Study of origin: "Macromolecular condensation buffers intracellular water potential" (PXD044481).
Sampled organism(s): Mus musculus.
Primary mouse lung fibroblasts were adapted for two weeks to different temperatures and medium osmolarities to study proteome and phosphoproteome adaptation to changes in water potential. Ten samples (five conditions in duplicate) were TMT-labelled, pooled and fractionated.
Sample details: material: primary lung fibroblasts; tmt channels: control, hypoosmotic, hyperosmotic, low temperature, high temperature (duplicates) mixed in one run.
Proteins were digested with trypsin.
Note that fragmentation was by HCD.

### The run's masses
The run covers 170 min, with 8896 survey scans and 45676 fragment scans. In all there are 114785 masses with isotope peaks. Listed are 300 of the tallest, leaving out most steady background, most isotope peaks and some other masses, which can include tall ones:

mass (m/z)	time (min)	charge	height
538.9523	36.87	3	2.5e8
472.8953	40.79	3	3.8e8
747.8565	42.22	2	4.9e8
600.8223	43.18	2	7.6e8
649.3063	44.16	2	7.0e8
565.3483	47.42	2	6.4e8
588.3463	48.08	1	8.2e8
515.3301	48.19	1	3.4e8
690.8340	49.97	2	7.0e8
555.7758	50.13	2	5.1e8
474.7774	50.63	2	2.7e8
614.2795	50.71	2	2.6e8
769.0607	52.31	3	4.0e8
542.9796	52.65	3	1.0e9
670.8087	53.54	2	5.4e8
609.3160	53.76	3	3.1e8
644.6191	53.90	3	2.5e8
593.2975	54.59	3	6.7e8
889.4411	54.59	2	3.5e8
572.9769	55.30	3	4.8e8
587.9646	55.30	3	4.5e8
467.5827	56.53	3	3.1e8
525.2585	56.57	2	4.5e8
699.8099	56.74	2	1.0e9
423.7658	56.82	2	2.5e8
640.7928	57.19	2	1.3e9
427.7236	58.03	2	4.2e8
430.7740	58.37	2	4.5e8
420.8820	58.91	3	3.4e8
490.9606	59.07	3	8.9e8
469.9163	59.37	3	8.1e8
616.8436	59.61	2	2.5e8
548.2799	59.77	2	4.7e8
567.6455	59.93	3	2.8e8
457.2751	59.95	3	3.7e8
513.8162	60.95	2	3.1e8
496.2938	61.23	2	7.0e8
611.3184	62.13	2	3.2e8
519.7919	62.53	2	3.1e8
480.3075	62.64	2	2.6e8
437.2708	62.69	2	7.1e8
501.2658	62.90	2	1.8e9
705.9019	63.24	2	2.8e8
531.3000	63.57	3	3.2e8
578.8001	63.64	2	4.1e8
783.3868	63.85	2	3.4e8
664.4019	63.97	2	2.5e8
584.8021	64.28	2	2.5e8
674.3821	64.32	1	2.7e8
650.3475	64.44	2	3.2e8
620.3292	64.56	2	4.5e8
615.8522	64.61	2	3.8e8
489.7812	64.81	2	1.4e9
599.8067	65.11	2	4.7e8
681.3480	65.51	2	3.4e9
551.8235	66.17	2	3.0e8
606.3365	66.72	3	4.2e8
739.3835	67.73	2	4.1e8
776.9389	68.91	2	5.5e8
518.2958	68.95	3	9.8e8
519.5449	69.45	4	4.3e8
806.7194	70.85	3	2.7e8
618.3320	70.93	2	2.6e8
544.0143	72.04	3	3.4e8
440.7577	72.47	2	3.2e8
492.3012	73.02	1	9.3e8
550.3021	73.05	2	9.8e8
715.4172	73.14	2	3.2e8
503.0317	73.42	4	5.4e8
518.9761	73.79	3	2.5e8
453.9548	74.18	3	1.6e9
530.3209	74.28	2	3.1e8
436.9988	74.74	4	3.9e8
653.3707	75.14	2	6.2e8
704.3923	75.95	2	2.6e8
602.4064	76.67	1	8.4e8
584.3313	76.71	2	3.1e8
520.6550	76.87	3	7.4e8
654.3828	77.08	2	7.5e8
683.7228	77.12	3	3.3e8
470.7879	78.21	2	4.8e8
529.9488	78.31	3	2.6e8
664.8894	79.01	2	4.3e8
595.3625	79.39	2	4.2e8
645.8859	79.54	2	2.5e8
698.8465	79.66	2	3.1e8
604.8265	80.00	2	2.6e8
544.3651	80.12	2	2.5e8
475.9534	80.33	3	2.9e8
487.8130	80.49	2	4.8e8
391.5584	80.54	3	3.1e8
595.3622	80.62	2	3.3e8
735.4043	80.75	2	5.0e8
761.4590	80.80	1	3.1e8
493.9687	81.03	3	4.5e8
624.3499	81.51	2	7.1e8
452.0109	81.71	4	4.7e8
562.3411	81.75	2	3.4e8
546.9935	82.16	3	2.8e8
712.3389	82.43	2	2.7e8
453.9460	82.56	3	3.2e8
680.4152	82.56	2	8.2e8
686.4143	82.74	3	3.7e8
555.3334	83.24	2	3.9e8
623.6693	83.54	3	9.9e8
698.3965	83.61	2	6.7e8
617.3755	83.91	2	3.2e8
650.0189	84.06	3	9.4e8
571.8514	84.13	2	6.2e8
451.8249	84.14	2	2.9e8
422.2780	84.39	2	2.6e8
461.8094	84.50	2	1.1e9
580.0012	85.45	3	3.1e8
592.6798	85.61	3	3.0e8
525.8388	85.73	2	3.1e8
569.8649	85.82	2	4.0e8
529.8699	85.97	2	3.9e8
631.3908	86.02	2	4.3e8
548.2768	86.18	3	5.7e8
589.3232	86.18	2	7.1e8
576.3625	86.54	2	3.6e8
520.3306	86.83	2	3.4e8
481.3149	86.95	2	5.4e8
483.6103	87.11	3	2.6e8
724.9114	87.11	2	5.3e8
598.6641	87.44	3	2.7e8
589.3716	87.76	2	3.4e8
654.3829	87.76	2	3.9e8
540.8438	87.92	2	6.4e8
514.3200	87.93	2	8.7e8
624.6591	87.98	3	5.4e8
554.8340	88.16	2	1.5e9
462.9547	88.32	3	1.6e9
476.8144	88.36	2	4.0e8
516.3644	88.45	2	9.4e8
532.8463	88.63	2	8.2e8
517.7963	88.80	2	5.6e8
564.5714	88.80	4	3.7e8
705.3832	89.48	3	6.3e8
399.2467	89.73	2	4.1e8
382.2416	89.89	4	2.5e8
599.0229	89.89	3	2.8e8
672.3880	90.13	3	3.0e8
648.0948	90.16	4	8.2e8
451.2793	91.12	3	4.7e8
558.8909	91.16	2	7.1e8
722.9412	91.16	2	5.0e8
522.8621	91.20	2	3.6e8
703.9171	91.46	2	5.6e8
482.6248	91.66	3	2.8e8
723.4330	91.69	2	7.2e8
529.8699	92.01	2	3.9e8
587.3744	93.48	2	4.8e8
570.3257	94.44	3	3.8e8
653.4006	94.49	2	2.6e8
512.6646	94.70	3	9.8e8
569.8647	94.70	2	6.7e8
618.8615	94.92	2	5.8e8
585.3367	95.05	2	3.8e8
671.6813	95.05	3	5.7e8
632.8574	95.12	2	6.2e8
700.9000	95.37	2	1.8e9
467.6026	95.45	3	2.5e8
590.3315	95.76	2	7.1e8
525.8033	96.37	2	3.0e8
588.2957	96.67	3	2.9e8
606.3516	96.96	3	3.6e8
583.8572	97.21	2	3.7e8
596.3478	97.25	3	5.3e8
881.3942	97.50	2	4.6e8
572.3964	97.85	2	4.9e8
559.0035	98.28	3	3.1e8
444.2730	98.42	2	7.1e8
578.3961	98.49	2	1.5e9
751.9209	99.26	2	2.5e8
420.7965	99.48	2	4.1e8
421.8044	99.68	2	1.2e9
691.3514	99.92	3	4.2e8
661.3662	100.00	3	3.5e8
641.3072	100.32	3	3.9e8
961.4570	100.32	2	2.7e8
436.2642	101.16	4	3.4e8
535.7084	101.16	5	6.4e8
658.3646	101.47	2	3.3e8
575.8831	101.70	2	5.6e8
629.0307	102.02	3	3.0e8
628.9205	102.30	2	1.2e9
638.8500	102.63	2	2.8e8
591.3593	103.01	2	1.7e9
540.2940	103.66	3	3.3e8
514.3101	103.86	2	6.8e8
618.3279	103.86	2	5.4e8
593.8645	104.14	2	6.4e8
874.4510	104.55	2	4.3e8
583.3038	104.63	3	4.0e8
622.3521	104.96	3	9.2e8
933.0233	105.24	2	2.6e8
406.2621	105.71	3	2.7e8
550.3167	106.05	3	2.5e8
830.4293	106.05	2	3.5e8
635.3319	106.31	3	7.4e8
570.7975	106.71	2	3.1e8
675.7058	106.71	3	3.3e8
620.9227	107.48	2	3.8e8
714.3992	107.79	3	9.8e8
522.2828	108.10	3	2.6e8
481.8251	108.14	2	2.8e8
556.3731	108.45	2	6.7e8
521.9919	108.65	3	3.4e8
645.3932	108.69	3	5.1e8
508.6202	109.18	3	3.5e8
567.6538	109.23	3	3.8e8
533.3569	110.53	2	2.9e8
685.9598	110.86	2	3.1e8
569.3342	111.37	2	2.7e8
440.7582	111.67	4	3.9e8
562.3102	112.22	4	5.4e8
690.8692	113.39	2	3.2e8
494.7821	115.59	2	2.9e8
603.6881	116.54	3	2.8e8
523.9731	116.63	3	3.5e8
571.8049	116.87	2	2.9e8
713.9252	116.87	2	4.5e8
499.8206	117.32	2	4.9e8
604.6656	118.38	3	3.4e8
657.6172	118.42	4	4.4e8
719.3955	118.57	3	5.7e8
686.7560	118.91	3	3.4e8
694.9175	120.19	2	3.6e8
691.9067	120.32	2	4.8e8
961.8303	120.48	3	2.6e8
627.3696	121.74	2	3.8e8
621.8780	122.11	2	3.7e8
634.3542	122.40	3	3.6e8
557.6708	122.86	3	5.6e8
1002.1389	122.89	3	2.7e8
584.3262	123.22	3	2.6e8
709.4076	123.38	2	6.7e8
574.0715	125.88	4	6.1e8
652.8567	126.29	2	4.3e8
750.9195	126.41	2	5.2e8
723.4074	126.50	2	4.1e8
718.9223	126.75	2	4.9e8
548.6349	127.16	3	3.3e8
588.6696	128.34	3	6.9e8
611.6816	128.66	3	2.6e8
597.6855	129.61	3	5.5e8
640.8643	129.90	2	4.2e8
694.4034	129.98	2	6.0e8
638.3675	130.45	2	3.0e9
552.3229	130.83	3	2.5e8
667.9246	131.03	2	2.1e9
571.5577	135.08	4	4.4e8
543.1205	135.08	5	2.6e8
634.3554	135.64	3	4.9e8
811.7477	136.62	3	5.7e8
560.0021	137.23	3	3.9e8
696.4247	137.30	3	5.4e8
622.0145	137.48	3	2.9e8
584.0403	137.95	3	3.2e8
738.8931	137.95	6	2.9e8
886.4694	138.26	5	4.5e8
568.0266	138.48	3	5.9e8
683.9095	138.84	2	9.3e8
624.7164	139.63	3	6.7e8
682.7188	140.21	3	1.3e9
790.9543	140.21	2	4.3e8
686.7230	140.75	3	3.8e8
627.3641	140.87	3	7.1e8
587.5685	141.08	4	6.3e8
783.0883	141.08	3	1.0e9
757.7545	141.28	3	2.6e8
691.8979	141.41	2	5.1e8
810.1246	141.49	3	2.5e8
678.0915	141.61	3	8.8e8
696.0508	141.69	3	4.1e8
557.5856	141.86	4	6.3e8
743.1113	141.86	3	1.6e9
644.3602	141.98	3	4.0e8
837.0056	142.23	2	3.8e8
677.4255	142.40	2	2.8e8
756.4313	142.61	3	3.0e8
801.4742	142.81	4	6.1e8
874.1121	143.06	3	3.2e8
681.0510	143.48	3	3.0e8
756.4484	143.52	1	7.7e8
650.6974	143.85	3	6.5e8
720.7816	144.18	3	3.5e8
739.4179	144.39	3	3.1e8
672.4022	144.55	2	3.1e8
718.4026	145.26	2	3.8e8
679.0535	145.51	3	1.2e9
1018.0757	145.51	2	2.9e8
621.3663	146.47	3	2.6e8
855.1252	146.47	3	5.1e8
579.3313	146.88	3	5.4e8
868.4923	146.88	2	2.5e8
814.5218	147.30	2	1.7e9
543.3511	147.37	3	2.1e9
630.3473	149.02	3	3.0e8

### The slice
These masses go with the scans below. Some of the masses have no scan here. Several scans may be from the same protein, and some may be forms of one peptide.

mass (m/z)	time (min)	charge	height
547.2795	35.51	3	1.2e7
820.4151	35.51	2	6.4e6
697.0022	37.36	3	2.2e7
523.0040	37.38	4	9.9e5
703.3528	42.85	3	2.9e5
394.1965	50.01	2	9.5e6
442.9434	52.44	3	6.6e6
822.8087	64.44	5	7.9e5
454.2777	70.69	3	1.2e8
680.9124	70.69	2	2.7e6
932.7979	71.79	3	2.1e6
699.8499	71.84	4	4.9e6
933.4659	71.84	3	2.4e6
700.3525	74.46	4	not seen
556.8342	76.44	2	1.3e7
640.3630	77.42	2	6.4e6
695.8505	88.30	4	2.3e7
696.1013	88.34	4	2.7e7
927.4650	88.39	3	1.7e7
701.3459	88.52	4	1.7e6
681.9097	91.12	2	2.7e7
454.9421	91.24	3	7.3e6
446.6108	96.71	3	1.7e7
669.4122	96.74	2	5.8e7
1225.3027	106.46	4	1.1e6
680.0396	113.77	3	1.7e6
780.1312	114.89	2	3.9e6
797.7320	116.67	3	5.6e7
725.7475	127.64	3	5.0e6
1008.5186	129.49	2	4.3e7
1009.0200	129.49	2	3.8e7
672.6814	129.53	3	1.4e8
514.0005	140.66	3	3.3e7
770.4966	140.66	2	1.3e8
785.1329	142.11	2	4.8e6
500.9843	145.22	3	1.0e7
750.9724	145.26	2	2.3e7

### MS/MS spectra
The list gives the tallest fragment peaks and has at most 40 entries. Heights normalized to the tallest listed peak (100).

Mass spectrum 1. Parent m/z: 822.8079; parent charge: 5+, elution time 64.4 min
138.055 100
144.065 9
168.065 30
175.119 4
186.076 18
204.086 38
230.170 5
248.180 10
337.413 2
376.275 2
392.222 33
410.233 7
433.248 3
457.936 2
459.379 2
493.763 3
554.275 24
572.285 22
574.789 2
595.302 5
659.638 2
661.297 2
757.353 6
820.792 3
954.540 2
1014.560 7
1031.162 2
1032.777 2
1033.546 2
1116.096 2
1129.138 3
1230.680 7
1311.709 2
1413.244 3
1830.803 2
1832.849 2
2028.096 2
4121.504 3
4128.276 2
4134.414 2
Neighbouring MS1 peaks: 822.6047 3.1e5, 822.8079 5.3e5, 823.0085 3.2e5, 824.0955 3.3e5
Ion assignments: no ion series assigned
Peptide: no peptide assigned

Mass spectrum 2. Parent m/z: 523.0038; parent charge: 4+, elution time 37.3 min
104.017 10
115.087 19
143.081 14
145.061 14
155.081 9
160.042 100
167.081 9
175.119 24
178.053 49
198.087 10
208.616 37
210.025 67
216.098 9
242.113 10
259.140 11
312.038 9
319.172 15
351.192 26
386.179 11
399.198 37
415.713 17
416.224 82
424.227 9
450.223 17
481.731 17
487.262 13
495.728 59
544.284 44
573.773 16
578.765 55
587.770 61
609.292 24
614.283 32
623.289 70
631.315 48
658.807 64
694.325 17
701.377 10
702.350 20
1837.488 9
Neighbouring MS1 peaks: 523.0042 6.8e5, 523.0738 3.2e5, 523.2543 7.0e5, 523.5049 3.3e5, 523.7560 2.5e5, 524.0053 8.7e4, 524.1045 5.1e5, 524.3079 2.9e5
Ion assignments:
175.119	y1 +R
319.172	y3 +GS
416.224	y4 +P
208.616	y4^2+
487.262	y5 +A
544.284	y6 +G
631.315	y7 +S
702.350	y8 +A
701.377	b4
351.192	b4^2+
415.713	b5^2+ +E
495.728	b6^2+ +C(+57.02)
587.770	b8^2+ +PS
623.289	b9^2+ +A
658.807	b10^2+ +A
694.325	b11^2+ +A
399.198	y4-17
614.283	y7-17
578.765	b8-18^2+
115.087	int(AA-28)
143.081	int(AA)
145.061	int(SG)
155.081	int(PG)
198.087	int(ASG-18)
216.098	int(ASG)
242.113	int(PGS)
Peptide: (+229.16)-RAEDEC(+57.02)PSAAAASGAPGSR 99%
Protein: PRKC apoptosis WT1 regulator protein (Pawr, Q925B0)

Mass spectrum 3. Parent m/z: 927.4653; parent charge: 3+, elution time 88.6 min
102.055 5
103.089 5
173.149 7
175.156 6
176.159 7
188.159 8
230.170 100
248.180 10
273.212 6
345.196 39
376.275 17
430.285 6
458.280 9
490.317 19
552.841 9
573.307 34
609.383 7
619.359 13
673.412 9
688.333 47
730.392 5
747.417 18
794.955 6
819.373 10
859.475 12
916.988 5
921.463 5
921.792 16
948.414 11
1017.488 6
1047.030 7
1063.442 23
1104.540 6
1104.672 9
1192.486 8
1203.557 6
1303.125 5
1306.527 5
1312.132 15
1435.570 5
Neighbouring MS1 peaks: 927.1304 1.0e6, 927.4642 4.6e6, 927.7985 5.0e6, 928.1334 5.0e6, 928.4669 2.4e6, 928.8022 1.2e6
Ion assignments:
376.275	y1 +K(+229.16)
490.317	y2 +N
619.359	y3 +E
747.417	y4 +Q
1104.672	y5 +K(+229.16)
552.841	y5^2+
609.383	y6^2+ +L
673.412	y7^2+ +Q
794.955	y9^2+ +NE
859.475	y10^2+ +E
916.988	y11^2+ +D
1047.030	y13^2+ +ME
1104.540	y14^2+ +D
345.196	b1 +(+229.16)-D
458.280	b2 +L
573.307	b3 +D
688.333	b4 +D
819.373	b5 +M
948.414	b6 +E
1063.442	b7 +D
1192.486	b8 +E
1306.527	b9 +N
1435.570	b10 +E
1017.488	b13^2+ +QLK(+229.16)
730.392	y4-17
430.285	a2
921.463	parent-18^3+
921.792	parent-17^3+
102.055	imm(E)
230.170	cleaved tag
Peptide: (+229.16)-DLDDMEDENEQLK(+229.16)QENK(+229.16) 99%
Protein: PRKC apoptosis WT1 regulator protein (Pawr, Q925B0)

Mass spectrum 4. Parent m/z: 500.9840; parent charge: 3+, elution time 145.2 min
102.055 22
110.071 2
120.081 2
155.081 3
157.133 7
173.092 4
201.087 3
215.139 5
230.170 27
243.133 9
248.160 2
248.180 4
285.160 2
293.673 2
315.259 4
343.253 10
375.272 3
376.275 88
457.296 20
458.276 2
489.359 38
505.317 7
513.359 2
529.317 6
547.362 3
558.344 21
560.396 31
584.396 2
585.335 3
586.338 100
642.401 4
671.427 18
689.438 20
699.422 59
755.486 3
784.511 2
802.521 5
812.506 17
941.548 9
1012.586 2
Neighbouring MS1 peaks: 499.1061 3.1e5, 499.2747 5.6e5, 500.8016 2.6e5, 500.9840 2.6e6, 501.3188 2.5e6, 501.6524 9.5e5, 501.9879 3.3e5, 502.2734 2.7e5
Ion assignments:
376.275	y1 +K(+229.16)
489.359	y2 +I
560.396	y3 +A
689.438	y4 +E
802.521	y5 +L
343.253	b1 +(+229.16)-L
457.296	b2 +N
586.338	b3 +E
699.422	b4 +L
812.506	b5 +L
941.548	b6 +E
1012.586	b7 +A
671.427	y4-18
784.511	y5-18
315.259	a1
558.344	a3
173.092	int(EA-28)
201.087	int(EA)
215.139	int(EL-28)
243.133	int(EL)
102.055	imm(E)
230.170	cleaved tag
Peptide: (+229.16)-LNELLEAIK(+229.16) 99%
Protein: Arf-GAP with SH3 domain, ANK repeat and PH domain-containing protein 1 (Asap1, Q9QWY8)

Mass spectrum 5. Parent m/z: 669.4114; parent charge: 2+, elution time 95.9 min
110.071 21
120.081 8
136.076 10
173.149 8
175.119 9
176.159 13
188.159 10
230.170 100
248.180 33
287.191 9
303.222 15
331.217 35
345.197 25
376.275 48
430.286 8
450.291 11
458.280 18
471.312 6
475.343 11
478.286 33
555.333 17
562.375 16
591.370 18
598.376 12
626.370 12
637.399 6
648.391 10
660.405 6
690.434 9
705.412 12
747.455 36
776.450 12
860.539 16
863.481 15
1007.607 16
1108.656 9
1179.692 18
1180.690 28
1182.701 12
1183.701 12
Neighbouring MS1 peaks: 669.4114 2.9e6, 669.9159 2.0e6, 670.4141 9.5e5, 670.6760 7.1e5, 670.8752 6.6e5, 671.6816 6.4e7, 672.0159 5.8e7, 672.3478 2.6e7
Ion assignments:
376.275	y1 +K(+229.16)
475.343	y2 +V
562.375	y3 +S
690.434	y5 +GA
747.455	y6 +G
860.539	y7 +L
1007.607	y8 +F
331.217	b1 +(+229.16)-T
478.286	b2 +F
591.370	b3 +L
648.391	b4 +G
705.412	b5 +G
776.450	b6 +A
863.481	b7 +S
303.222	a1
450.291	a2
660.405	parent-18^2+
120.081	imm(F)
230.170	cleaved tag
Peptide: (+229.16)-TFLGGASVK(+229.16) 99%
Protein: Mesothelin (Msln, Q61468)

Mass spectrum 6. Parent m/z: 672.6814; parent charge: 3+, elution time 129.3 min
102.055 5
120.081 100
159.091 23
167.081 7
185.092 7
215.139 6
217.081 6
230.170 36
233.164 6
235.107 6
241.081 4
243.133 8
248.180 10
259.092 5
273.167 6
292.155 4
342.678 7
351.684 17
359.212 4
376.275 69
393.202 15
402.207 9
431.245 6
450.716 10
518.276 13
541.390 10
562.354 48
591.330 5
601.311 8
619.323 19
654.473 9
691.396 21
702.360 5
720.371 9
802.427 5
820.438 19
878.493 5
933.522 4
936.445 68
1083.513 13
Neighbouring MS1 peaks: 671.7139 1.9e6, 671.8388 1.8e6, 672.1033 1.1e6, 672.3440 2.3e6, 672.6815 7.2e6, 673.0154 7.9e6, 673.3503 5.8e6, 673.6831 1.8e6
Ion assignments:
376.275	y1 +K(+229.16)
562.354	y2 +W
691.396	y3 +E
820.438	y4 +E
933.522	y5 +L
431.245	b3 +(+229.16)-SGG
518.276	b4 +S
619.323	b5 +T
720.371	b6 +T
936.445	b8 +TD
1083.513	b9 +F
273.167	y2-17^2+
802.427	y4-18
402.207	y4-17^2+
601.311	b5-18
702.360	b6-18
591.330	a5
215.139	int(LE-28)
217.081	int(TD)
241.081	int(EE-18)
243.133	int(LE)
259.092	int(EE)
102.055	imm(E)
120.081	imm(F)
159.091	imm(W)
230.170	cleaved tag
Peptide: (+229.16)-SGGSTTTDFLEEWK(+229.16) 99%
Protein: PRKC apoptosis WT1 regulator protein (Pawr, Q925B0)

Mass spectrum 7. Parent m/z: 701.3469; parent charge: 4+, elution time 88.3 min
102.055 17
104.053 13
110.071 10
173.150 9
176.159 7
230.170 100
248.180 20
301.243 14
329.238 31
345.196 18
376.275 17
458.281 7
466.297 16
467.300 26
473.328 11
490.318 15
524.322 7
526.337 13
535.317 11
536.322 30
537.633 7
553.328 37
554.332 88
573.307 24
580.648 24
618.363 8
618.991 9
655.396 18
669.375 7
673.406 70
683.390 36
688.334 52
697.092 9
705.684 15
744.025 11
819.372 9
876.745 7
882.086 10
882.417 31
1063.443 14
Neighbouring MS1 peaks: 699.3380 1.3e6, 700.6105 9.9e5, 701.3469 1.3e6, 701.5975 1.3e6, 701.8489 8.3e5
Compared with scan 3, this peptide measures about 21.98 Da heavier. Shared peaks include scan 3's b1, b2, b3, b4, b5, b7, y1 and y2.
Ion assignments:
376.275	y1 +K(+229.16)
490.318	y2 +N
580.648	y10^3+
618.991	y11^3+ +D
705.684	y13^3+ +ME
744.025	y14^3+ +D
345.196	b1 +(+229.16)-D
458.281	b2 +L
573.307	b3 +D
688.334	b4 +D
819.372	b5 +M
1063.443	b7 +ED
697.092	parent-17^4+
102.055	imm(E)
104.053	imm(M)
230.170	cleaved tag
Peptide: (+229.16)-DLDDMEDENEQLK(+229.16)QENK(+229.16), carrying a sodium ion in place of a proton (+21.982 Da) at an undetermined site 90%
Protein: PRKC apoptosis WT1 regulator protein (Pawr, Q925B0)

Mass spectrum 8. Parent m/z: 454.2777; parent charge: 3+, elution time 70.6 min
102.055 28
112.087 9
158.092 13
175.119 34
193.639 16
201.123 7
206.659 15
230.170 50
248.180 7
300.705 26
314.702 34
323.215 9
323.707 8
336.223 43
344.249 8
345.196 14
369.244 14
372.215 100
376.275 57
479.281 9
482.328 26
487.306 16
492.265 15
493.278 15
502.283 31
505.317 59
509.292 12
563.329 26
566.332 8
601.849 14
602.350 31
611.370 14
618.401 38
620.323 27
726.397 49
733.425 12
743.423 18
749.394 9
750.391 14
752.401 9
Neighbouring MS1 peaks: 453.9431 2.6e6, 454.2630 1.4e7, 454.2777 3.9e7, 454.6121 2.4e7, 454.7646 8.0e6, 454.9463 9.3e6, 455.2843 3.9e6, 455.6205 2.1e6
Ion assignments:
376.275	y1 +K(+229.16)
505.317	y2 +E
618.401	y3 +L
733.425	y4 +D
193.639	b1^2+ +(+229.16)-R
314.702	b3^2+ +IE
743.423	b4 +D
372.215	b4^2+
493.278	b6^2+ +LE
487.306	y2-18
482.328	b2-17
611.370	b3-17
726.397	b4-17
102.055	imm(E)
112.087	imm(R-17)
230.170	cleaved tag
Peptide: (+229.16)-RIEDLEK(+229.16) 99%
Protein: PRKC apoptosis WT1 regulator protein (Pawr, Q925B0)

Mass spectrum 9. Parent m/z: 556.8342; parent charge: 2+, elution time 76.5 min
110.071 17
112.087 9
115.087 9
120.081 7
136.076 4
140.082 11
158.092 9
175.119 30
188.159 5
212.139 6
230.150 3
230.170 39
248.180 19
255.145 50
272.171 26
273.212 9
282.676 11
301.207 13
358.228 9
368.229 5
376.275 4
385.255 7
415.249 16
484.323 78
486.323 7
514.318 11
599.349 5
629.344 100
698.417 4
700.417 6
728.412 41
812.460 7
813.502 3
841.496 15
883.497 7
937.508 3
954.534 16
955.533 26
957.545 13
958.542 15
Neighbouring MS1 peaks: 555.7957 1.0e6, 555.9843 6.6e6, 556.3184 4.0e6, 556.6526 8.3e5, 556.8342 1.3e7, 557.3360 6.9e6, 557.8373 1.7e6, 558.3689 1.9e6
Ion assignments:
175.119	y1 +R
272.171	y2 +P
385.255	y3 +L
484.323	y4 +V
599.349	y5 +D
698.417	y6 +V
812.460	y7 +N
301.207	b1 +(+229.16)-A
415.249	b2 +N
514.318	b3 +V
629.344	b4 +D
728.412	b5 +V
841.496	b6 +L
158.092	y1-17
255.145	y2-17
368.229	y3-17
273.212	a1
486.323	a3
700.417	a5
813.502	a6
112.087	imm(R-17)
230.170	cleaved tag
Peptide: (+229.16)-ANVDVLPR 99%
Protein: Mesothelin (Msln, Q61468)

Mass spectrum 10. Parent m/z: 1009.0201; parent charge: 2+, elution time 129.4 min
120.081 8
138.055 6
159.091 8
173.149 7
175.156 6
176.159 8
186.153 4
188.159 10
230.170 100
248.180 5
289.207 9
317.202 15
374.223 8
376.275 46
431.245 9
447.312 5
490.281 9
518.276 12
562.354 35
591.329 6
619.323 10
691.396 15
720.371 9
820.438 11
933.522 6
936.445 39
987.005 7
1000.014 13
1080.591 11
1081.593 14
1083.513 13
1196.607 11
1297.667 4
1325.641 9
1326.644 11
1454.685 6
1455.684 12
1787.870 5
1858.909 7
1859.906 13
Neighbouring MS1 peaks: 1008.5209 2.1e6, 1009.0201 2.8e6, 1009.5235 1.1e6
Ion assignments:
376.275	y1 +K(+229.16)
562.354	y2 +W
691.396	y3 +E
820.438	y4 +E
933.522	y5 +L
1080.591	y6 +F
317.202	b1 +(+229.16)-S
374.223	b2 +G
431.245	b3 +G
518.276	b4 +S
619.323	b5 +T
720.371	b6 +T
936.445	b8 +TD
1083.513	b9 +F
1196.607	b10 +L
1325.641	b11 +E
1454.685	b12 +E
289.207	a1
490.281	a4
591.329	a5
1000.014	parent-17^2+
120.081	imm(F)
159.091	imm(W)
230.170	cleaved tag
1081.593	y6 isotope
1326.644	b11 isotope
1455.684	b12 isotope
Peptide: (+229.16)-SGGSTTTDFLEEWK(+229.16) with an M+1 precursor 99%
Protein: PRKC apoptosis WT1 regulator protein (Pawr, Q925B0)

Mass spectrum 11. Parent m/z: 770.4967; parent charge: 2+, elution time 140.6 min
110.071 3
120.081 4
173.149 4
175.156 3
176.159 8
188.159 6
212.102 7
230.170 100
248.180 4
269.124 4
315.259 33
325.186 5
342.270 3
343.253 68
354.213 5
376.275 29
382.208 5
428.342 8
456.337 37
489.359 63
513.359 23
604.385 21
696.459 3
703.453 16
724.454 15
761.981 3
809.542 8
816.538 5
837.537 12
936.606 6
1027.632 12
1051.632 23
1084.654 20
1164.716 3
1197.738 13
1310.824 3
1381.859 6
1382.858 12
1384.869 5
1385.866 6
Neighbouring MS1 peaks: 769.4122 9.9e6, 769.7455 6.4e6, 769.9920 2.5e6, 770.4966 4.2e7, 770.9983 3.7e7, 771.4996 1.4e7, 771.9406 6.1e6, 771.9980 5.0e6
Ion assignments:
376.275	y1 +K(+229.16)
489.359	y2 +L
604.385	y3 +D
703.453	y4 +V
816.538	y5 +I
1027.632	y7 +PN
1084.654	y8 +G
1197.738	y9 +L
343.253	b1 +(+229.16)-L
456.337	b2 +L
513.359	b3 +G
724.454	b5 +PN
837.537	b6 +I
936.606	b7 +V
1051.632	b8 +D
1164.716	b9 +L
315.259	a1
428.342	a2
696.459	a5
809.542	a6
761.981	parent-17^2+
212.102	int(PN)
269.124	int(GPN)
325.186	int(PNI)
382.208	int(LGPN)
230.170	cleaved tag
Peptide: (+229.16)-LLGPNIVDLK(+229.16) 99%
Protein: Mesothelin (Msln, Q61468)

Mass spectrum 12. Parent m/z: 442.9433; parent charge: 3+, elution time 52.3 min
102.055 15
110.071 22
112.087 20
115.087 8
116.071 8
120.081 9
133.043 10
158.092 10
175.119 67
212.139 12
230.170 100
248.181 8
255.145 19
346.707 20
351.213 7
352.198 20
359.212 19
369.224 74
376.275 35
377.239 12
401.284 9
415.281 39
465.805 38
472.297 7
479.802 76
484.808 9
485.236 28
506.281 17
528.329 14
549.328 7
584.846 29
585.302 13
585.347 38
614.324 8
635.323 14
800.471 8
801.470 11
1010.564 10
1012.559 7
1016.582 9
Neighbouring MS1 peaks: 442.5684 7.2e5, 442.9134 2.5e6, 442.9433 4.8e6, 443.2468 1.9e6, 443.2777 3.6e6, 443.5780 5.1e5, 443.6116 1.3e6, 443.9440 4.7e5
Ion assignments:
175.119	y1 +R
369.224	y3 +PP
484.808	y6^2+ +LK(+229.16)E
359.212	b1 +(+229.16)-E
472.297	b2 +L
415.281	b3^2+ +K(+229.16)
479.802	b4^2+ +E
528.329	b5^2+ +P
158.092	y1-17
255.145	y2-17
351.213	y3-18
352.198	y3-17
102.055	imm(E)
112.087	imm(R-17)
230.170	cleaved tag
Peptide: (+229.16)-ELK(+229.16)EPPR 99%
Protein: Dihydrofolate reductase (Dhfr, P00375)

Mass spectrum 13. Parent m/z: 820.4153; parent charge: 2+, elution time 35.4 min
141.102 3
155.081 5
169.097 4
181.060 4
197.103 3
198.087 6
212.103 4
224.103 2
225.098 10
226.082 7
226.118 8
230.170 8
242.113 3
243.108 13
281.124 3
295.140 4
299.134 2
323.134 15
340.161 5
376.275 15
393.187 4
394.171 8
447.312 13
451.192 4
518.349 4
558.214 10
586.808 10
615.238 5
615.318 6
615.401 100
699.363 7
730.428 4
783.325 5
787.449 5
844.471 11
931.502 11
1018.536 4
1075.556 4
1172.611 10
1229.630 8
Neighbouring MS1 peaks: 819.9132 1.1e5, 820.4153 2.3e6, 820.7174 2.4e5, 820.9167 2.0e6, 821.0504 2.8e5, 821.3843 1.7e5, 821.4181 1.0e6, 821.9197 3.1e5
Ion assignments:
376.275	y1 +K(+229.16)
447.312	y2 +A
518.349	y3 +A
615.401	y4 +P
730.428	y5 +D
787.449	y6 +G
844.471	y7 +G
931.502	y8 +S
1018.536	y9 +S
1075.556	y10 +G
1172.611	y11 +P
586.808	y11^2+
1229.630	y12 +G
615.318	y12^2+
699.363	y14^2+ +PA
243.108	b2 +QN
340.161	b3 +P
225.098	b2-18
226.082	b2-17
323.134	b3-17
393.187	b4-18
394.171	b4-17
451.192	b5-17
141.102	int(PA-28)
155.081	int(GP)
169.097	int(PA)
212.103	int(NP)
224.103	int(PGS-18)
226.118	int(PAG)
242.113	int(PGS)
299.134	int(GPGS)
230.170	cleaved tag
Peptide: QNPAGPGSSGGDPAAK(+229.16) 99%
Protein: PRKC apoptosis WT1 regulator protein (Pawr, Q925B0)

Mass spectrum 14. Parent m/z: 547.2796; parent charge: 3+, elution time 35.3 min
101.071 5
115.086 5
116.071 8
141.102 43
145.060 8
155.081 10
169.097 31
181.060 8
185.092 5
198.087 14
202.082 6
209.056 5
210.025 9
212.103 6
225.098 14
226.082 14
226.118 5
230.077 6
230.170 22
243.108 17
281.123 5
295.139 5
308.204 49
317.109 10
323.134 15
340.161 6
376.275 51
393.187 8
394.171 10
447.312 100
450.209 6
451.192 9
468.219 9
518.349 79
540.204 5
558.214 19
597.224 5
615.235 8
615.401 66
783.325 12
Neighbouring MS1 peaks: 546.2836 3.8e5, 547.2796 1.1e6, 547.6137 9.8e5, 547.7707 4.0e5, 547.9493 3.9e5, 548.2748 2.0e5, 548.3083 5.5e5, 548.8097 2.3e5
The same neutral mass as scan 13, at another charge and at about the same time. Recurring here: scan 13's b2, b3, y1, y2, y3 and y4.
Ion assignments:
376.275	y1 +K(+229.16)
447.312	y2 +A
518.349	y3 +A
615.401	y4 +P
308.204	y4^2+
243.108	b2 +QN
340.161	b3 +P
468.219	b5 +AG
225.098	b2-18
226.082	b2-17
323.134	b3-17
393.187	b4-18
394.171	b4-17
450.209	b5-18
451.192	b5-17
101.071	a1
141.102	int(PA-28)
145.060	int(GS)
155.081	int(GP)
169.097	int(PA)
202.082	int(SGG)
212.103	int(NP)
226.118	int(PAG)
230.077	int(GGD)
317.109	int(SGGD)
230.170	cleaved tag
Peptide: QNPAGPGSSGGDPAAK(+229.16) 90%
Protein: PRKC apoptosis WT1 regulator protein (Pawr, Q925B0)

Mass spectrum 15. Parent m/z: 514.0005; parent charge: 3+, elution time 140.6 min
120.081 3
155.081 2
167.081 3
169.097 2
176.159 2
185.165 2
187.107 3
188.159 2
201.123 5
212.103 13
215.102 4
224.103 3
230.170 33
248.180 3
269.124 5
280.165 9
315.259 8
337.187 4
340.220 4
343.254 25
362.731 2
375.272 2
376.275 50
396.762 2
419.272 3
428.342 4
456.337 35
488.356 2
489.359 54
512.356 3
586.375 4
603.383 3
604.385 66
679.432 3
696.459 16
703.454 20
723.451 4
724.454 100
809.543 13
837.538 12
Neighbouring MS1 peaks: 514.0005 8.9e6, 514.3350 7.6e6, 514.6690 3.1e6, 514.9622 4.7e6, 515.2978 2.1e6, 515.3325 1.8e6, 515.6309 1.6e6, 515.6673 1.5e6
Same neutral mass as scan 11, in a different charge state and at about the same time. Shared peaks include that scan's b1, b2, b5, b6, y1, y2, y3 and y4.
Ion assignments:
376.275	y1 +K(+229.16)
489.359	y2 +L
604.385	y3 +D
703.454	y4 +V
343.254	b1 +(+229.16)-L
456.337	b2 +L
724.454	b5 +GPN
837.538	b6 +I
586.375	y3-18
315.259	a1
428.342	a2
696.459	a5
809.543	a6
155.081	int(GP)
187.107	int(VD-28)
212.103	int(PN)
215.102	int(VD)
269.124	int(GPN)
230.170	cleaved tag
Peptide: (+229.16)-LLGPNIVDLK(+229.16) 99%
Protein: Mesothelin (Msln, Q61468)

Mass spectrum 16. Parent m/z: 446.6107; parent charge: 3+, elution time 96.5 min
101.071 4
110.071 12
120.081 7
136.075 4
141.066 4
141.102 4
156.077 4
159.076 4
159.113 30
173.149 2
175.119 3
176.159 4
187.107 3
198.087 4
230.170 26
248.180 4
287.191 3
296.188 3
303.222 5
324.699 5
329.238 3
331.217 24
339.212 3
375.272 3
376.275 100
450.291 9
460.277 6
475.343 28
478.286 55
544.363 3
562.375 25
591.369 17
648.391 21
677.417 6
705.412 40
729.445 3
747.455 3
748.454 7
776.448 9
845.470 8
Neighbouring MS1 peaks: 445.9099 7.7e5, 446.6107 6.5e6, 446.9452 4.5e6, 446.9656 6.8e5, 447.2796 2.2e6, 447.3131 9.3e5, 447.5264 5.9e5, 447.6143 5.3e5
The same neutral mass as scan 5, at another charge. Shared peaks include that scan's b3, b4, b5, b6, y1, y2, y3 and y6.
Ion assignments:
376.275	y1 +K(+229.16)
475.343	y2 +V
562.375	y3 +S
747.455	y6 +GGA
331.217	b1 +(+229.16)-T
478.286	b2 +F
591.369	b3 +L
648.391	b4 +G
705.412	b5 +G
776.448	b6 +A
544.363	y3-18
729.445	y6-18
460.277	b2-18
845.470	b7-18
303.222	a1
450.291	a2
677.417	a5
748.454	a6
141.066	int(AS-18)
159.076	int(AS)
159.113	int(SV-28)
187.107	int(SV)
120.081	imm(F)
230.170	cleaved tag
Peptide: (+229.16)-TFLGGASVK(+229.16) 99%
Protein: Mesothelin (Msln, Q61468)

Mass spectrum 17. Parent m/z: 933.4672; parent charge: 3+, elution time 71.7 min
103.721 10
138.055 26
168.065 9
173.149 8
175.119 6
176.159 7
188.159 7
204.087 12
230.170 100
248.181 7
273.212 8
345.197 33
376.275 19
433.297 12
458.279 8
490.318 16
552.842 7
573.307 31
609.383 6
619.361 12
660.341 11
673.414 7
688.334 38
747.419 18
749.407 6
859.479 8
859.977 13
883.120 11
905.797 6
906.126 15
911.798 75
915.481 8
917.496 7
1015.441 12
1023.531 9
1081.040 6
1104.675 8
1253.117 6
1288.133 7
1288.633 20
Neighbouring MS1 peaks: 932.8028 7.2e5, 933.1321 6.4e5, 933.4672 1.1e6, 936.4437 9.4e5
Ion assignments:
376.275	y1 +K(+229.16)
490.318	y2 +N
619.361	y3 +E
747.419	y4 +Q
1104.675	y5 +K(+229.16)
552.842	y5^2+
609.383	y6^2+ +L
673.414	y7^2+ +Q
859.479	y10^2+ +ENE
345.197	b1 +(+229.16)-D
458.279	b2 +L
573.307	b3 +D
688.334	b4 +D
1015.441	b7-64
660.341	a4
230.170	cleaved tag
859.977	y10^2+ isotope
Peptide: (+229.16)-DLDDM(+15.99)EDENEQLK(+229.16)QENK(+229.16) with an M+2 precursor 98%
Protein: PRKC apoptosis WT1 regulator protein (Pawr, Q925B0)

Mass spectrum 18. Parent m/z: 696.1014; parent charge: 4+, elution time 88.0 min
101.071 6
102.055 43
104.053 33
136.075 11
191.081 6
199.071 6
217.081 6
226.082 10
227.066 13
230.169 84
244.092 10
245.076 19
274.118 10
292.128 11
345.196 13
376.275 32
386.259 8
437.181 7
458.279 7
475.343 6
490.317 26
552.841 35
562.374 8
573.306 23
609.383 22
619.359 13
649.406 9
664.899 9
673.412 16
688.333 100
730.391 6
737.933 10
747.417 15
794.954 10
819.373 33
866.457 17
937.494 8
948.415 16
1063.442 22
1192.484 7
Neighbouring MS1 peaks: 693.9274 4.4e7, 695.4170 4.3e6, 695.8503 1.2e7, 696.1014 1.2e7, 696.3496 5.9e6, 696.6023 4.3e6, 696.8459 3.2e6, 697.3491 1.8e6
Ion assignments:
376.275	y1 +K(+229.16)
490.317	y2 +N
619.359	y3 +E
747.417	y4 +Q
552.841	y5^2+ +K(+229.16)
609.383	y6^2+ +L
673.412	y7^2+ +Q
737.933	y8^2+ +E
794.954	y9^2+ +N
345.196	b1 +(+229.16)-D
458.279	b2 +L
573.306	b3 +D
688.333	b4 +D
819.373	b5 +M
948.415	b6 +E
1063.442	b7 +D
1192.484	b8 +E
730.391	y4-17
664.899	y7-17^2+
217.081	int(ED-28)
226.082	int(EN-18)
227.066	int(ED-18)
244.092	int(EN)
245.076	int(ED)
101.071	imm(Q)
102.055	imm(E)
104.053	imm(M)
230.169	cleaved tag
Peptide: (+229.16)-DLDDMEDENEQLK(+229.16)QENK(+229.16) with an M+1 precursor 99%
Protein: PRKC apoptosis WT1 regulator protein (Pawr, Q925B0)

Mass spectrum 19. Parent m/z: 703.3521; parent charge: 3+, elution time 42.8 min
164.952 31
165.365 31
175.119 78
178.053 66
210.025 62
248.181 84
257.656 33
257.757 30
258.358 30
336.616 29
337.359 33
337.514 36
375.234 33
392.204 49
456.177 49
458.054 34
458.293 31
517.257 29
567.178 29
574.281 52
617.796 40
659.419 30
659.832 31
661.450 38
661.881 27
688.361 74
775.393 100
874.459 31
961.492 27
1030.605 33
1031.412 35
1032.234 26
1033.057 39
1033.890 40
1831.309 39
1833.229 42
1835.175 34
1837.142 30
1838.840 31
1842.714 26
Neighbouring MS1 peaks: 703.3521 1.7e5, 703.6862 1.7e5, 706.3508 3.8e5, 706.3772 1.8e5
Ion assignments:
175.119	y1 +R
375.234	y3 +SL
688.361	y6 +PSE
775.393	y7 +S
874.459	y8 +V
961.492	y9 +S
517.257	b7^2+
574.281	b8^2+ +N
617.796	b9^2+ +S
Peptide: (+229.16)-ERESSTNNSVSPSESLR 90%
Protein: Transducin-like enhancer protein 3 (Tle3, Q08122)

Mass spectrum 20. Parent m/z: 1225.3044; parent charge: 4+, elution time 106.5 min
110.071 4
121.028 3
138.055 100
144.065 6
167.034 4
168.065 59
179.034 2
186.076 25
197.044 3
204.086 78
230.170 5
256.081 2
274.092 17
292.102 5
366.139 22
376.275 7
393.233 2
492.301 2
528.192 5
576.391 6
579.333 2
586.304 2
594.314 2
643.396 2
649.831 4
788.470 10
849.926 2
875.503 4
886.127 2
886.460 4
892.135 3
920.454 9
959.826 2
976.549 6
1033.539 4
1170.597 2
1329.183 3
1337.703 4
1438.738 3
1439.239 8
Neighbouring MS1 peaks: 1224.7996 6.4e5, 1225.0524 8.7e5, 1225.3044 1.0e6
Ion assignments: no ion series assigned
Peptide: no peptide assigned

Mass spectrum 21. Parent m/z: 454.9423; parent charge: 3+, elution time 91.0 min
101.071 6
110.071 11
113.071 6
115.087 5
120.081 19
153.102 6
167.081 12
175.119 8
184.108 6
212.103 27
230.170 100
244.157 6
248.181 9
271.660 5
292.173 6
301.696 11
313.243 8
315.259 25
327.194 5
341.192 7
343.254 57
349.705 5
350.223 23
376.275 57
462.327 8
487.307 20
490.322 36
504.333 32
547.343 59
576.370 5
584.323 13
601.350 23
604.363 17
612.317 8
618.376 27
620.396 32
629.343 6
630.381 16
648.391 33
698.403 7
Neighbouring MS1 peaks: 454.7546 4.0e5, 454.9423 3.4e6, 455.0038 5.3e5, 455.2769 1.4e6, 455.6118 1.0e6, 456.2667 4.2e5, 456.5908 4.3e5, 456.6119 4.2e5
Ion assignments:
376.275	y1 +K(+229.16)
504.333	y2 +Q
618.376	y3 +N
343.254	b1 +(+229.16)-L
490.322	b2 +F
547.343	b3 +G
648.391	b4 +T
487.307	y2-17
244.157	y2-17^2+
601.350	y3-17
698.403	y4-17
349.705	y4-17^2+
630.381	b4-18
315.259	a1
462.327	a2
620.396	a4
184.108	int(PN-28)
212.103	int(PN)
101.071	imm(Q)
120.081	imm(F)
230.170	cleaved tag
Peptide: (+229.16)-LFGTPNQK(+229.16) 99%
Protein: Epidermal growth factor receptor (Egfr, Q01279)

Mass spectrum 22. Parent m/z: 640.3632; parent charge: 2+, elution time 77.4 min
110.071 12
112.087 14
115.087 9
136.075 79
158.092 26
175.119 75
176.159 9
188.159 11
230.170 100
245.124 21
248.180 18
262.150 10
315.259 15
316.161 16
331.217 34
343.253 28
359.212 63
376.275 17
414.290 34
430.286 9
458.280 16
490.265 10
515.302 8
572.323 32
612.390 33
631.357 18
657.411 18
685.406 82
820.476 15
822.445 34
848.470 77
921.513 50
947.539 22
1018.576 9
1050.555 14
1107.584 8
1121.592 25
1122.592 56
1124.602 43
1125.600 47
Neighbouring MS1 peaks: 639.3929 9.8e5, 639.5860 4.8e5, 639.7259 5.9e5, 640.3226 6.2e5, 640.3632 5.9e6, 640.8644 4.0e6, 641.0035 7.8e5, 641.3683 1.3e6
Ion assignments:
175.119	y1 +R
262.150	y2 +S
822.445	y8
921.513	y9 +V
359.212	b1 +(+229.16)-E
458.280	b2 +V
515.302	b3 +G
572.323	b4 +G
685.406	b5 +L
848.470	b6 +Y
947.539	b7 +V
1018.576	b8 +A
158.092	y1-17
245.124	y2-17
316.161	y3-17
331.217	a1
430.286	a2
657.411	a5
820.476	a6
631.357	parent-18^2+
112.087	imm(R-17)
136.075	imm(Y)
230.170	cleaved tag
Peptide: (+229.16)-EVGGLYVASR 99%
Protein: Arf-GAP with SH3 domain, ANK repeat and PH domain-containing protein 1 (Asap1, Q9QWY8)

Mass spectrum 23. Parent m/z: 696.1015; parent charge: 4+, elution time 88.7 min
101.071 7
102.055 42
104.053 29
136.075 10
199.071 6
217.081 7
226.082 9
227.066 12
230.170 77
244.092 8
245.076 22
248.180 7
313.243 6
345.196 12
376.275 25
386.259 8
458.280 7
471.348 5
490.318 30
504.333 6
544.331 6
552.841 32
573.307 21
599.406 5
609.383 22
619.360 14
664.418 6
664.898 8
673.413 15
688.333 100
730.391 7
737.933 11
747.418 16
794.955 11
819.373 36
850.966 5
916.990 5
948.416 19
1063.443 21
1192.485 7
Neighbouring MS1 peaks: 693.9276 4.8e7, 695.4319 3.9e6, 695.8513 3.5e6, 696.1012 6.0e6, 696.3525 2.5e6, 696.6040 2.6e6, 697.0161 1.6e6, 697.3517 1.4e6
Ion assignments:
376.275	y1 +K(+229.16)
490.318	y2 +N
619.360	y3 +E
747.418	y4 +Q
552.841	y5^2+ +K(+229.16)
609.383	y6^2+ +L
673.413	y7^2+ +Q
737.933	y8^2+ +E
794.955	y9^2+ +N
916.990	y11^2+ +DE
345.196	b1 +(+229.16)-D
458.280	b2 +L
573.307	b3 +D
688.333	b4 +D
819.373	b5 +M
948.416	b6 +E
1063.443	b7 +D
1192.485	b8 +E
730.391	y4-17
544.331	y5-17^2+
664.898	y7-17^2+
850.966	y10-17^2+
217.081	int(ED-28)
226.082	int(EN-18)
227.066	int(ED-18)
244.092	int(EN)
245.076	int(ED)
471.348	int(LK(+229.16))
599.406	int(QLK(+229.16))
101.071	imm(Q)
102.055	imm(E)
104.053	imm(M)
230.170	cleaved tag
Peptide: (+229.16)-DLDDMEDENEQLK(+229.16)QENK(+229.16) with an M+1 precursor 99%
Protein: PRKC apoptosis WT1 regulator protein (Pawr, Q925B0)

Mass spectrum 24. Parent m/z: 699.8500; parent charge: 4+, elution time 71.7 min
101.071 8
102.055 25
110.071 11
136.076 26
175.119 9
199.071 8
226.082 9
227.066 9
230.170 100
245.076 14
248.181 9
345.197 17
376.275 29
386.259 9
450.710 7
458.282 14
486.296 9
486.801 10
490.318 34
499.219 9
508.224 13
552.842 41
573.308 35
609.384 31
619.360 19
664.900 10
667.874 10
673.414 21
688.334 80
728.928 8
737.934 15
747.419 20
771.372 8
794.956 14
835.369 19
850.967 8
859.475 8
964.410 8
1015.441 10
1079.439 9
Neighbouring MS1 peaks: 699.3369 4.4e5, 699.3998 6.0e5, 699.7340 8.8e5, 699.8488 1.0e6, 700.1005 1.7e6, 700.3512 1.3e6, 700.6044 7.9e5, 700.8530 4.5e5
Compared with scan 3, the neutral mass is about 16.00 Da heavier. Recurring here: scan 3's y2, y3, y4, y5^2+, y6^2+, y7^2+, y9^2+ and y10^2+. Moved by the same mass: scan 3's b5 to 835.369, b6 to 964.410, b7 to 1079.439.
Ion assignments:
376.275	y1 +K(+229.16)
490.318	y2 +N
619.360	y3 +E
747.419	y4 +Q
552.842	y5^2+ +K(+229.16)
609.384	y6^2+ +L
673.414	y7^2+ +Q
737.934	y8^2+ +E
794.956	y9^2+ +N
859.475	y10^2+ +E
345.197	b1 +(+229.16)-D
458.282	b2 +L
573.308	b3 +D
688.334	b4 +D
835.369	b5 +M(+15.99)
964.410	b6 +E
1079.439	b7 +D
664.900	y7-17^2+
728.928	y8-18^2+
850.967	y10-17^2+
771.372	b5-64
1015.441	b7-64
227.066	int(ED-18)
245.076	int(ED)
101.071	imm(Q)
102.055	imm(E)
230.170	cleaved tag
Peptide: (+229.16)-DLDDM(+15.99)EDENEQLK(+229.16)QENK(+229.16) 99%
Protein: PRKC apoptosis WT1 regulator protein (Pawr, Q925B0)

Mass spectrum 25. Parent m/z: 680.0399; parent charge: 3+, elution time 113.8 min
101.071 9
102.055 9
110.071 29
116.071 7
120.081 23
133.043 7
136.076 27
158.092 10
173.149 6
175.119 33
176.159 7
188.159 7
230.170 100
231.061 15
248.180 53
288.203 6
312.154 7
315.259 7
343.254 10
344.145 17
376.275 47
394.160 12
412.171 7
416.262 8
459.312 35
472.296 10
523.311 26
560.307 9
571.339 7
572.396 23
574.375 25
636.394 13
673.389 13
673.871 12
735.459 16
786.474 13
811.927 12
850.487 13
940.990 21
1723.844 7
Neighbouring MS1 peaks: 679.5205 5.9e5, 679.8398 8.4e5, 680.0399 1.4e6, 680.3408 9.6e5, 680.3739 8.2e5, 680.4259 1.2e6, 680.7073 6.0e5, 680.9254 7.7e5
Ion assignments:
175.119	y1 +R
288.203	y2 +L
416.262	y3 +Q
343.254	b1 +(+229.16)-L
472.296	b2 +E
673.871	b7^2+
811.927	b9^2+ +FE
158.092	y1-17
315.259	a1
101.071	imm(Q)
102.055	imm(E)
120.081	imm(F)
230.170	cleaved tag
Peptide: (+229.16)-LEMEK(+229.16)QEFEQLR 99%
Protein: Nexilin (Nexn, Q7TPW1)
Looks chimeric with: (+229.16)-GLC(+57.02)IIPTK(+229.16), charge 2, m/z 680.43; its peaks: y1 376.275, b3 560.307, y3 574.375, b4 673.389, b5 786.474

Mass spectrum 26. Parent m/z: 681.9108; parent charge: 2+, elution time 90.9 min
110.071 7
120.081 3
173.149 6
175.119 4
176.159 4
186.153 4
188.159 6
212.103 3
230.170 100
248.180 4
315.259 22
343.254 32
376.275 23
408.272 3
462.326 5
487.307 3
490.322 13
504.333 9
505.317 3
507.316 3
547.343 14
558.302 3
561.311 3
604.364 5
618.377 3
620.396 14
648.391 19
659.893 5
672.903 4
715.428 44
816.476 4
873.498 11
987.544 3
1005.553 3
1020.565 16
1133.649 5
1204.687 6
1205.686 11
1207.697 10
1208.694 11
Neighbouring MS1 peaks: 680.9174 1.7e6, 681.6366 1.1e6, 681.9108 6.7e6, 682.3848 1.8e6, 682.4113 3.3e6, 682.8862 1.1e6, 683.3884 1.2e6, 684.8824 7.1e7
The same neutral mass as scan 21, in a different charge state and at about the same time. Recurring here: that scan's b1, b2, b3, b4, y1, y2 and y3.
Ion assignments:
376.275	y1 +K(+229.16)
504.333	y2 +Q
618.377	y3 +N
715.428	y4 +P
816.476	y5 +T
873.498	y6 +G
1020.565	y7 +F
343.254	b1 +(+229.16)-L
490.322	b2 +F
547.343	b3 +G
648.391	b4 +T
987.544	b7 +PNQ
487.307	y2-17
315.259	a1
462.326	a2
620.396	a4
672.903	parent-18^2+
212.103	int(PN)
120.081	imm(F)
230.170	cleaved tag
Peptide: (+229.16)-LFGTPNQK(+229.16) 99%
Protein: Epidermal growth factor receptor (Egfr, Q01279)

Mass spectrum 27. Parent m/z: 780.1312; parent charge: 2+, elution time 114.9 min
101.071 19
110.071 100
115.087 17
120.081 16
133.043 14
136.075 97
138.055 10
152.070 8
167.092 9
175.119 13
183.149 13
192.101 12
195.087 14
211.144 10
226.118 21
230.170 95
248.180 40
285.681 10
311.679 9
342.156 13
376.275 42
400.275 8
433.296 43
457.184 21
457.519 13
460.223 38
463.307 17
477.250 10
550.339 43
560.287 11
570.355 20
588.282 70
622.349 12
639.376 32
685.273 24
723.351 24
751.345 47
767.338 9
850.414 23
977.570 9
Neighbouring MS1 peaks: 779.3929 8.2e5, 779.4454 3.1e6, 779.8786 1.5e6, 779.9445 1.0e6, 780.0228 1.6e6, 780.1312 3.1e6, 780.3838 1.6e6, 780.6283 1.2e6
Ion assignments: no ion series assigned
Peptide: no peptide assigned

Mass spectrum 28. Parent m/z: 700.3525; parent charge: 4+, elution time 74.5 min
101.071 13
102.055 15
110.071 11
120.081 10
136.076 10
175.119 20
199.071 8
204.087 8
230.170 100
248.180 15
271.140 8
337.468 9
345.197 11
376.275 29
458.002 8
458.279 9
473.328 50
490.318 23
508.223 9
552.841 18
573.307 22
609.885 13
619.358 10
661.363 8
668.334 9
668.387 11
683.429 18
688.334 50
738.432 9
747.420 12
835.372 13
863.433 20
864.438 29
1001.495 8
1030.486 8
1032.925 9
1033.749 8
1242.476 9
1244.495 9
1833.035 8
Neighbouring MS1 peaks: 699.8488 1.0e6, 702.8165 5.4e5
Ion assignments:
376.275	y1 +K(+229.16)
490.318	y2 +N
619.358	y3 +E
747.420	y4 +Q
552.841	y5^2+ +K(+229.16)
345.197	b1 +(+229.16)-D
458.279	b2 +L
573.307	b3 +D
688.334	b4 +D
835.372	b5 +M(+15.99)
101.071	imm(Q)
102.055	imm(E)
230.170	cleaved tag
Peptide: (+229.16)-DLDDM(+15.99)EDENEQLK(+229.16)QENK(+229.16) with an M+2 precursor 98%
Protein: PRKC apoptosis WT1 regulator protein (Pawr, Q925B0)

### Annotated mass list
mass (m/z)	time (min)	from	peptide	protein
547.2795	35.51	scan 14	QNPAGPGSSGGDPAAK(+229.16)	Pawr
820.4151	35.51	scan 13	QNPAGPGSSGGDPAAK(+229.16)	Pawr
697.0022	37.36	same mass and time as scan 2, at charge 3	(+229.16)-RAEDEC(+57.02)PSAAAASGAPGSR	Pawr
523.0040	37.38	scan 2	(+229.16)-RAEDEC(+57.02)PSAAAASGAPGSR	Pawr
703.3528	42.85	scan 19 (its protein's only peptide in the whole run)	(+229.16)-ERESSTNNSVSPSESLR	Tle3 (rests on one peptide)
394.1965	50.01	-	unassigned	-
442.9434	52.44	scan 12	(+229.16)-ELK(+229.16)EPPR	Dhfr
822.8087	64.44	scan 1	unassigned	-
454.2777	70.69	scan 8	(+229.16)-RIEDLEK(+229.16)	Pawr
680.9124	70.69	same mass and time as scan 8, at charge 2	(+229.16)-RIEDLEK(+229.16)	Pawr
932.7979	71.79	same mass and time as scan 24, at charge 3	(+229.16)-DLDDM(+15.99)EDENEQLK(+229.16)QENK(+229.16)	Pawr
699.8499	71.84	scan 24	(+229.16)-DLDDM(+15.99)EDENEQLK(+229.16)QENK(+229.16)	Pawr
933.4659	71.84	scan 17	(+229.16)-DLDDM(+15.99)EDENEQLK(+229.16)QENK(+229.16) with an M+2 precursor	Pawr
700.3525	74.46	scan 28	(+229.16)-DLDDM(+15.99)EDENEQLK(+229.16)QENK(+229.16) with an M+2 precursor	Pawr
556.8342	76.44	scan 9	(+229.16)-ANVDVLPR	Msln
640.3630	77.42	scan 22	(+229.16)-EVGGLYVASR	Asap1
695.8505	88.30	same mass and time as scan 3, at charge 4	(+229.16)-DLDDMEDENEQLK(+229.16)QENK(+229.16)	Pawr
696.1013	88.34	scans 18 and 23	(+229.16)-DLDDMEDENEQLK(+229.16)QENK(+229.16) with an M+1 precursor	Pawr
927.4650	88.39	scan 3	(+229.16)-DLDDMEDENEQLK(+229.16)QENK(+229.16)	Pawr
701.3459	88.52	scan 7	(+229.16)-DLDDMEDENEQLK(+229.16)QENK(+229.16) with a sodium ion in place of a proton (+21.982 Da) (unlocalised)	Pawr
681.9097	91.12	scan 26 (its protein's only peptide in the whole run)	(+229.16)-LFGTPNQK(+229.16)	Egfr (rests on one peptide)
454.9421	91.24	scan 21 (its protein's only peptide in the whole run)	(+229.16)-LFGTPNQK(+229.16)	Egfr (rests on one peptide)
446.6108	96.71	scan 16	(+229.16)-TFLGGASVK(+229.16)	Msln
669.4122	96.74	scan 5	(+229.16)-TFLGGASVK(+229.16)	Msln
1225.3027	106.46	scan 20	unassigned	-
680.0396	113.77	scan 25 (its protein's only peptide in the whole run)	(+229.16)-LEMEK(+229.16)QEFEQLR	Nexn (rests on one peptide)
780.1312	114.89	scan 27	unassigned	-
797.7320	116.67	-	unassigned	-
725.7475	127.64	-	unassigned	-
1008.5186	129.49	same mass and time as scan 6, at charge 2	(+229.16)-SGGSTTTDFLEEWK(+229.16)	Pawr
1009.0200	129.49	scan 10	(+229.16)-SGGSTTTDFLEEWK(+229.16) with an M+1 precursor	Pawr
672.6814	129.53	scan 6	(+229.16)-SGGSTTTDFLEEWK(+229.16)	Pawr
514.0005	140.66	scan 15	(+229.16)-LLGPNIVDLK(+229.16)	Msln
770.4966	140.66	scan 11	(+229.16)-LLGPNIVDLK(+229.16)	Msln
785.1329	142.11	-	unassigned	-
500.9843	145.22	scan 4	(+229.16)-LNELLEAIK(+229.16)	Asap1
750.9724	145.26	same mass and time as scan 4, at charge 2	(+229.16)-LNELLEAIK(+229.16)	Asap1

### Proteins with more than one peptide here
- Scans 2, 3, 6, 7, 8, 10, 13, 14, 17, 18, 23, 24 and 28: 5 peptides of PRKC apoptosis WT1 regulator protein (Pawr, Q925B0). These scans cover residues 8-21, 31-46, 99-117, 264-270 and 306-322 of its 333 residues.
- Scans 4 and 22: 2 peptides of Arf-GAP with SH3 domain, ANK repeat and PH domain-containing protein 1 (Asap1, Q9QWY8). These scans cover residues 303-312 and 579-587 of its 1147 residues.
- Scans 5, 9, 11, 15 and 16: 3 peptides of Mesothelin (Msln, Q61468). These scans cover residues 149-156, 500-508 and 544-553 of its 625 residues.